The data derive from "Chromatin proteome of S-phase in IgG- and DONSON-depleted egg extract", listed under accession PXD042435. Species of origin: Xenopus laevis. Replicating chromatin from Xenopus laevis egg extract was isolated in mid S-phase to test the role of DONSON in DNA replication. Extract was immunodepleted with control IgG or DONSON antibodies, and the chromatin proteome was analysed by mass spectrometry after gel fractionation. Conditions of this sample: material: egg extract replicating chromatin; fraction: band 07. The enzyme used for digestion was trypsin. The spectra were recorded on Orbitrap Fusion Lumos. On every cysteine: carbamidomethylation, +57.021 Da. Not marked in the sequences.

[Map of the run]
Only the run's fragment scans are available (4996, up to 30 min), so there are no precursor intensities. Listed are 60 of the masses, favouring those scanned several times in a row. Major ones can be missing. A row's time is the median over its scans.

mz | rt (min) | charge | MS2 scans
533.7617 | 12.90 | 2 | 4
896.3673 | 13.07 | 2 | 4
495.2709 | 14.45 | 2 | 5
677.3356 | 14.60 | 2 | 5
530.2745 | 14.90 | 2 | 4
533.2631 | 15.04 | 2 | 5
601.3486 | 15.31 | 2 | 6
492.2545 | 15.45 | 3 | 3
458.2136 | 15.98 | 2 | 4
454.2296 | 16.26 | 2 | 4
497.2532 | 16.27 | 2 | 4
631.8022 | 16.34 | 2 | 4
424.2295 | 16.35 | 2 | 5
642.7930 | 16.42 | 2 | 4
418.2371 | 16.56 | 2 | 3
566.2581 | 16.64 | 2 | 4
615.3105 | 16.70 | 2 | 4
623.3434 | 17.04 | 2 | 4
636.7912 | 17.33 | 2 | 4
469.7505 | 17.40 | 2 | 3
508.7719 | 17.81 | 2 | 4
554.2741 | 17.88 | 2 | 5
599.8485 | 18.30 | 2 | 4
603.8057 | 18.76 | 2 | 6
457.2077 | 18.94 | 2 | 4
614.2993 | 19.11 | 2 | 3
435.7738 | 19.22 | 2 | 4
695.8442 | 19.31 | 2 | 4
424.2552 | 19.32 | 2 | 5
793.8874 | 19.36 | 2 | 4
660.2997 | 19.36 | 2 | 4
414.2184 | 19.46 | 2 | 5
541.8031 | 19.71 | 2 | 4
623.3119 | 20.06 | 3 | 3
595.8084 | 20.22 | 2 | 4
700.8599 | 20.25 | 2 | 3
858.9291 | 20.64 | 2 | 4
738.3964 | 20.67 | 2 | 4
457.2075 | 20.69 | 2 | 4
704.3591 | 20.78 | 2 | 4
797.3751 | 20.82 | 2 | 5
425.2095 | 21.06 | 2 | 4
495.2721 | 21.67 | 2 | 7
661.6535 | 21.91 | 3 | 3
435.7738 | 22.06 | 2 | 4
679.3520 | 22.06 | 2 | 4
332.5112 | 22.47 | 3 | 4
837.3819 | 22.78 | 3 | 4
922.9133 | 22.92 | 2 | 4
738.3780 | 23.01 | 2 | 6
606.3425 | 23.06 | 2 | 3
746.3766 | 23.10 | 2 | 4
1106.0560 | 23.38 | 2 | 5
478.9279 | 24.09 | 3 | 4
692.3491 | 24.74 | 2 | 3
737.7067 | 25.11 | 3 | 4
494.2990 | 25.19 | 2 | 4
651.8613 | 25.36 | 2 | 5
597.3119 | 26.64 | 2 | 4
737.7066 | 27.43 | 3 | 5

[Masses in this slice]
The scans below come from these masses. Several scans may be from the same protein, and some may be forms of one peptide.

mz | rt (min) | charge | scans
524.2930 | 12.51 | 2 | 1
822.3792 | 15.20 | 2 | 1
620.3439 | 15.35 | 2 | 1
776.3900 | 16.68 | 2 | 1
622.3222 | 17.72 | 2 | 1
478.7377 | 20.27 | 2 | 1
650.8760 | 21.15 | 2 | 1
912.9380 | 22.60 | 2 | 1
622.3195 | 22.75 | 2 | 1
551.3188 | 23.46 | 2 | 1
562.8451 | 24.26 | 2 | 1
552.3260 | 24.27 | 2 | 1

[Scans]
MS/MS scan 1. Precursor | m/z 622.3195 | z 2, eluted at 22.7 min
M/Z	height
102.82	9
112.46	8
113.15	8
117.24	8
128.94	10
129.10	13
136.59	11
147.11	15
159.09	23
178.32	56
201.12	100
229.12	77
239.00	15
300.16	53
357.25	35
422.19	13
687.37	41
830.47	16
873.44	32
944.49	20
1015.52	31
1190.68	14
Fragment assignments: 147.11 = y1 +K, 357.25 = y3 +PL, 687.37 = y6 +SQD, 873.44 = y7 +W, 944.49 = y8 +A, 1015.52 = y9 +A, 229.12 = b2 +DI, 300.16 = b3 +A, 129.10 = y1-H2O, 201.12 = a2, 159.09 = imm W
First choice: DIAAWSQDPLK (very high)

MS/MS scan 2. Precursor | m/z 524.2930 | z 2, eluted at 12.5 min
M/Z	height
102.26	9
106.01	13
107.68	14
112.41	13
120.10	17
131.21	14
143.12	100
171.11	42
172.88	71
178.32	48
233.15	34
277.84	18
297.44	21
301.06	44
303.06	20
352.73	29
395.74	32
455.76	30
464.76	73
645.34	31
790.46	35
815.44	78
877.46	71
Fragment assignments: no ion series assigned
First choice: unidentified

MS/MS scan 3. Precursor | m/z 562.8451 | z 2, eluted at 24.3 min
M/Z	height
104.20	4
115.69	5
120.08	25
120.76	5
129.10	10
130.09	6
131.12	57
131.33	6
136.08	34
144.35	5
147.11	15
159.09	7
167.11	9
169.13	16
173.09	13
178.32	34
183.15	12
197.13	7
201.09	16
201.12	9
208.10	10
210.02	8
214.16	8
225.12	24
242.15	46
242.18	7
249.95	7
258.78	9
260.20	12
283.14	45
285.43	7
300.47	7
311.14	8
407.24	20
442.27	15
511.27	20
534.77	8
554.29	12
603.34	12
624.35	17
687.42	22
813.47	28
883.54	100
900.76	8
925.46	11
Fragment assignments: no ion series assigned
First choice: no peptide assigned

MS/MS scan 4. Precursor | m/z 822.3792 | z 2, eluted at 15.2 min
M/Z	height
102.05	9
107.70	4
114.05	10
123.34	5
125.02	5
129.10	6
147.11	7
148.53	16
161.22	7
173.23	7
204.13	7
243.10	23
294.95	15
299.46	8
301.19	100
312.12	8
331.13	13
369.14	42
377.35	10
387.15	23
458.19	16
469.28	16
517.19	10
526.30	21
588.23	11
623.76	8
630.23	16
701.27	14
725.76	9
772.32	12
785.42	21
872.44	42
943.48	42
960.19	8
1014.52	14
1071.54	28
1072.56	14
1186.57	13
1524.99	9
Fragment assignments: 147.11 = y1 +K, 204.13 = y2 +G, 301.19 = y3 +P, 469.28 = y5 +PA, 526.30 = y6 +G, 785.42 = y9 +GTT, 872.44 = y10 +S, 943.48 = y11 +A, 1014.52 = y12 +A, 1071.54 = y13 +G, 1186.57 = y14 +D, 114.05 = b1 +(ac)-A, 243.10 = b2 +E, 387.15 = b4 +SG, 458.19 = b5 +A, 630.23 = b7 +DG, 701.27 = b8 +A, 772.32 = b9 +A, 129.10 = y1-H2O, 312.12 = b3-H2O, 369.14 = b4-H2O, 331.13 = int. SGAD, 102.05 = imm E
First choice: (ac)-AESGADGAASGTTGPAPGK (very high)

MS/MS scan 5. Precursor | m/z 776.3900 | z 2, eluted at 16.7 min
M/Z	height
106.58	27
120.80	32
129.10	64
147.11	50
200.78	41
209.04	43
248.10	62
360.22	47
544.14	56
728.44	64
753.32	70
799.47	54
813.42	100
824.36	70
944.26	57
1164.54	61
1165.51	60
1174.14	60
Fragment assignments: 147.11 = y1 +K, 728.44 = y7, 799.47 = y8 +A, 753.32 = b8, 824.36 = b9 +A, 1164.54 = b13, 129.10 = y1-H2O
First choice: SDDGGALHAPGSVIQK (high)

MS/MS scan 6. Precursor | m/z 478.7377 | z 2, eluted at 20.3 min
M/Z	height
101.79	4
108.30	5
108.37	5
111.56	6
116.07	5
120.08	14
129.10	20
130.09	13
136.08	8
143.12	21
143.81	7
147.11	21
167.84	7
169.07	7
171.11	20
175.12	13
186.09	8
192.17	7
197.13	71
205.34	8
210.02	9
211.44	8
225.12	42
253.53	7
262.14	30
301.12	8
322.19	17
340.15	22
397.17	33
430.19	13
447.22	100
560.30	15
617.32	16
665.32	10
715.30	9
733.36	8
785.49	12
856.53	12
Fragment assignments: 147.11 = y1 +K, 262.14 = y2 +D, 447.22 = y4 +GQ, 560.30 = y5 +L, 617.32 = y6 +G, 225.12 = b2 +(pyro)-QL, 340.15 = b3 +D, 397.17 = b4 +G, 129.10 = y1-H2O, 130.09 = y1-NH3, 430.19 = y4-NH3, 197.13 = a2, 143.12 = int. GL-CO, 171.11 = int. GL, 186.09 = int. GQ
First choice: (pyro)-QLDGLGQDK (very high)

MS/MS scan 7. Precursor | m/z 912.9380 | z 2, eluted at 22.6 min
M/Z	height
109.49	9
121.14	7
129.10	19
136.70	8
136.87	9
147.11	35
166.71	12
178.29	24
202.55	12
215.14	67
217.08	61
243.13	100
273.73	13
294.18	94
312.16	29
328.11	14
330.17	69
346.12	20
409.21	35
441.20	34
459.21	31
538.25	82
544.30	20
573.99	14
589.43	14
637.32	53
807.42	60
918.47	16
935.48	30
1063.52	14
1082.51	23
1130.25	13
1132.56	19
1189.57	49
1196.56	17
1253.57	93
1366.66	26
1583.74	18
Fragment assignments: 147.11 = y1 +K, 294.18 = y2 +F, 409.21 = y3 +D, 538.25 = y4 +E, 637.32 = y5 +V, 807.42 = y7 +GL, 935.48 = y8 +Q, 1082.51 = y9 +M(ox), 1196.56 = y10 +N, 1253.57 = y11 +G, 1366.66 = y12 +L, 243.13 = b2 +LE, 330.17 = b3 +S, 459.21 = b4 +E, 129.10 = y1-H2O, 918.47 = y8-NH3, 1132.56 = y10-CH4SO, 312.16 = b3-H2O, 441.20 = b4-H2O, 215.14 = a2, 217.08 = int. ES, 328.11 = int. ESE-H2O, 346.12 = int. ESE
First choice: LESELGNM(ox)QGLVEDFK (very high)

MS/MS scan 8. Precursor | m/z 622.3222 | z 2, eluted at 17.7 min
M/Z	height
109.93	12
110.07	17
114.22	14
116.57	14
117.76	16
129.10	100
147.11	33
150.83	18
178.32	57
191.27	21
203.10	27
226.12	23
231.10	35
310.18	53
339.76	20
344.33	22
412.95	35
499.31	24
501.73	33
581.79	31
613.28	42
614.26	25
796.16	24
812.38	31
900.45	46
Fragment assignments: no ion series assigned
First choice: no confident match

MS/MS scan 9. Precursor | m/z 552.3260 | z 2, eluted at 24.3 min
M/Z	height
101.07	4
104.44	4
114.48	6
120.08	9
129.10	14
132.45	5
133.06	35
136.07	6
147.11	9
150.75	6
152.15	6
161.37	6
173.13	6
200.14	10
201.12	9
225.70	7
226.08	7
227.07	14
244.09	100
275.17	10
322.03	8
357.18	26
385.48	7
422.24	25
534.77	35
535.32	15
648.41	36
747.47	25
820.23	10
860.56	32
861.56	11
Fragment assignments: 147.11 = y1 +K, 275.17 = y3 +AG, 422.24 = y4 +F, 535.32 = y5 +I, 648.41 = y6 +L, 747.47 = y7 +V, 860.56 = y8 +L, 244.09 = b2 +DQ, 357.18 = b3 +L, 129.10 = y1-H2O, 226.08 = b2-H2O, 227.07 = b2-NH3, 101.07 = imm Q, 120.08 = imm F
First choice: DQLVLIFAGK (very high)

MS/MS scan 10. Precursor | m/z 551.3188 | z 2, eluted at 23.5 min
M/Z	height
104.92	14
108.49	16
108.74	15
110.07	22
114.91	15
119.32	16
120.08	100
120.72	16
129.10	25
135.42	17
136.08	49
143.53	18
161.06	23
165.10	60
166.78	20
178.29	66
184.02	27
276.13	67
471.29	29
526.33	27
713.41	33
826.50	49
Fragment assignments: 471.29 = y5, 713.41 = y7 +EL, 826.50 = y8 +L, 276.13 = b2 +FQ, 129.10 = y1-H2O, 120.08 = imm F
First choice: FQLELPVAGK (high)

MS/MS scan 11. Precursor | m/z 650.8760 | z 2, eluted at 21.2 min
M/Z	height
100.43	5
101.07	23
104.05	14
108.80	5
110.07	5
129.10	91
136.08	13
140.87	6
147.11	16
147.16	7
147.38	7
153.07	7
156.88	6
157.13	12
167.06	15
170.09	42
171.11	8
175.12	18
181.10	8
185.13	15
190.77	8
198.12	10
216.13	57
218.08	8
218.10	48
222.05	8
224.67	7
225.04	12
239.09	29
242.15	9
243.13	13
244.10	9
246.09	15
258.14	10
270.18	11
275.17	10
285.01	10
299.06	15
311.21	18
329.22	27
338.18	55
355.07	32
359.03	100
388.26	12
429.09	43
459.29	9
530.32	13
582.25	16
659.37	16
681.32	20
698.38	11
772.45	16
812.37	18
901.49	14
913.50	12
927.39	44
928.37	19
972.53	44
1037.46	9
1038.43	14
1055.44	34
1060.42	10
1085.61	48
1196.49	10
Fragment assignments: 147.11 = y1 +K, 275.17 = y2 +Q, 388.26 = y3 +L, 459.29 = y4 +A, 530.32 = y5 +A, 659.37 = y6 +E, 772.45 = y7 +L, 901.49 = y8 +E, 972.53 = y9 +A, 1085.61 = y10 +L, 216.13 = b2 +SK, 329.22 = b3 +L, 913.50 = b9, 129.10 = y1-H2O, 258.14 = y2-NH3, 198.12 = b2-H2O, 311.21 = b3-H2O, 101.07 = imm Q
First choice: SKLAELEAALQK (very high)
Probable co-eluting peptide: NMQDMVEDYR (2+, m/z 650.77): 175.12 = y1, 246.09 = b2, 338.18 = y2, 582.25 = y4, 681.32 = y5, 927.39 = y7, 1055.44 = y8

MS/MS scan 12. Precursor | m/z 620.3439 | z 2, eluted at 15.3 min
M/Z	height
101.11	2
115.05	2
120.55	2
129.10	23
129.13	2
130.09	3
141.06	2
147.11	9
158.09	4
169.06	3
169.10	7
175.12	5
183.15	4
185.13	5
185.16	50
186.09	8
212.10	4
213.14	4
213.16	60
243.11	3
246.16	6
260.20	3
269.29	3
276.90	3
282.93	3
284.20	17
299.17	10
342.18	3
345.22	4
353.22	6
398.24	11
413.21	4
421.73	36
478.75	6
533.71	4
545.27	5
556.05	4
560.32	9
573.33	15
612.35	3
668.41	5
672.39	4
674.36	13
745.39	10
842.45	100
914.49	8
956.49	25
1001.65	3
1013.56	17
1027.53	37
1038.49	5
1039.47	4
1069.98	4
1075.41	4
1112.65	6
Fragment assignments: 175.12 = y1 +R, 246.16 = y2 +A, 345.22 = y3 +V, 560.32 = y5 +SQ, 674.36 = y6 +N, 745.39 = y7 +A, 842.45 = y8 +P, 421.73 = y8^2, 956.49 = y9 +N, 478.75 = y9^2, 1027.53 = y10 +A, 213.16 = b2 +VL, 284.20 = b3 +A, 398.24 = b4 +N, 158.09 = y1-NH3, 413.21 = y8-NH3^2, 185.16 = a2, 169.10 = int. PA, 185.13 = int. LA, 186.09 = int. AN, 212.10 = int. NP, 299.17 = int. LAN
First choice: VLANPANSQVAR (very high)
Probable co-eluting peptide: KVVNQVPESLK (2+, m/z 620.87): 147.11 = y1, 260.20 = y2, 573.33 = y5, 668.41 = b6, 672.39 = y6, 914.49 = y8, 1013.56 = y9

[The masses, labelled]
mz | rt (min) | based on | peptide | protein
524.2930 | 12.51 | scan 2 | not assigned | -
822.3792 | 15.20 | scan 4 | (ac)-AESGADGAASGTTGPAPGK | XDRP1
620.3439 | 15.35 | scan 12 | VLANPANSQVAR | kpnb1
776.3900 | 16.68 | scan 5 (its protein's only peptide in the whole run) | SDDGGALHAPGSVIQK | Oocyte zinc finger protein XlCOF7.1 (P18751) (rests on one peptide)
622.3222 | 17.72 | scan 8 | not assigned | -
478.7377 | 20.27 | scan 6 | (pyro)-QLDGLGQDK | Keratin, type II cytoskeletal 8 (P08776) (or a close relative)
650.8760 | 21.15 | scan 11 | SKLAELEAALQK | a variant or close relative of Keratin, type II cytoskeletal 8 (P08776)
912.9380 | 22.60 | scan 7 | LESELGNM(ox)QGLVEDFK | Keratin, type II cytoskeletal 8 (P08776) (or a close relative)
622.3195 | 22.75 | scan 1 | DIAAWSQDPLK | rpn1.L
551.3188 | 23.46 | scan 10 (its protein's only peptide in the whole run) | FQLELPVAGK | sqstm1.L (rests on one peptide)
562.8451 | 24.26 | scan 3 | not assigned | -
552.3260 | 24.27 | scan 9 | DQLVLIFAGK | XDRP1

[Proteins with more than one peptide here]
- Scans 4 and 9: 2 peptides of Ubiquilin-4 (XDRP1, Q6GN89). These scans cover residues 2-20 and 60-69 of its 600 residues.
- Scans 6, 7 and 11: 3 peptides of Keratin, type II cytoskeletal 8 (P08776) or of its close relatives.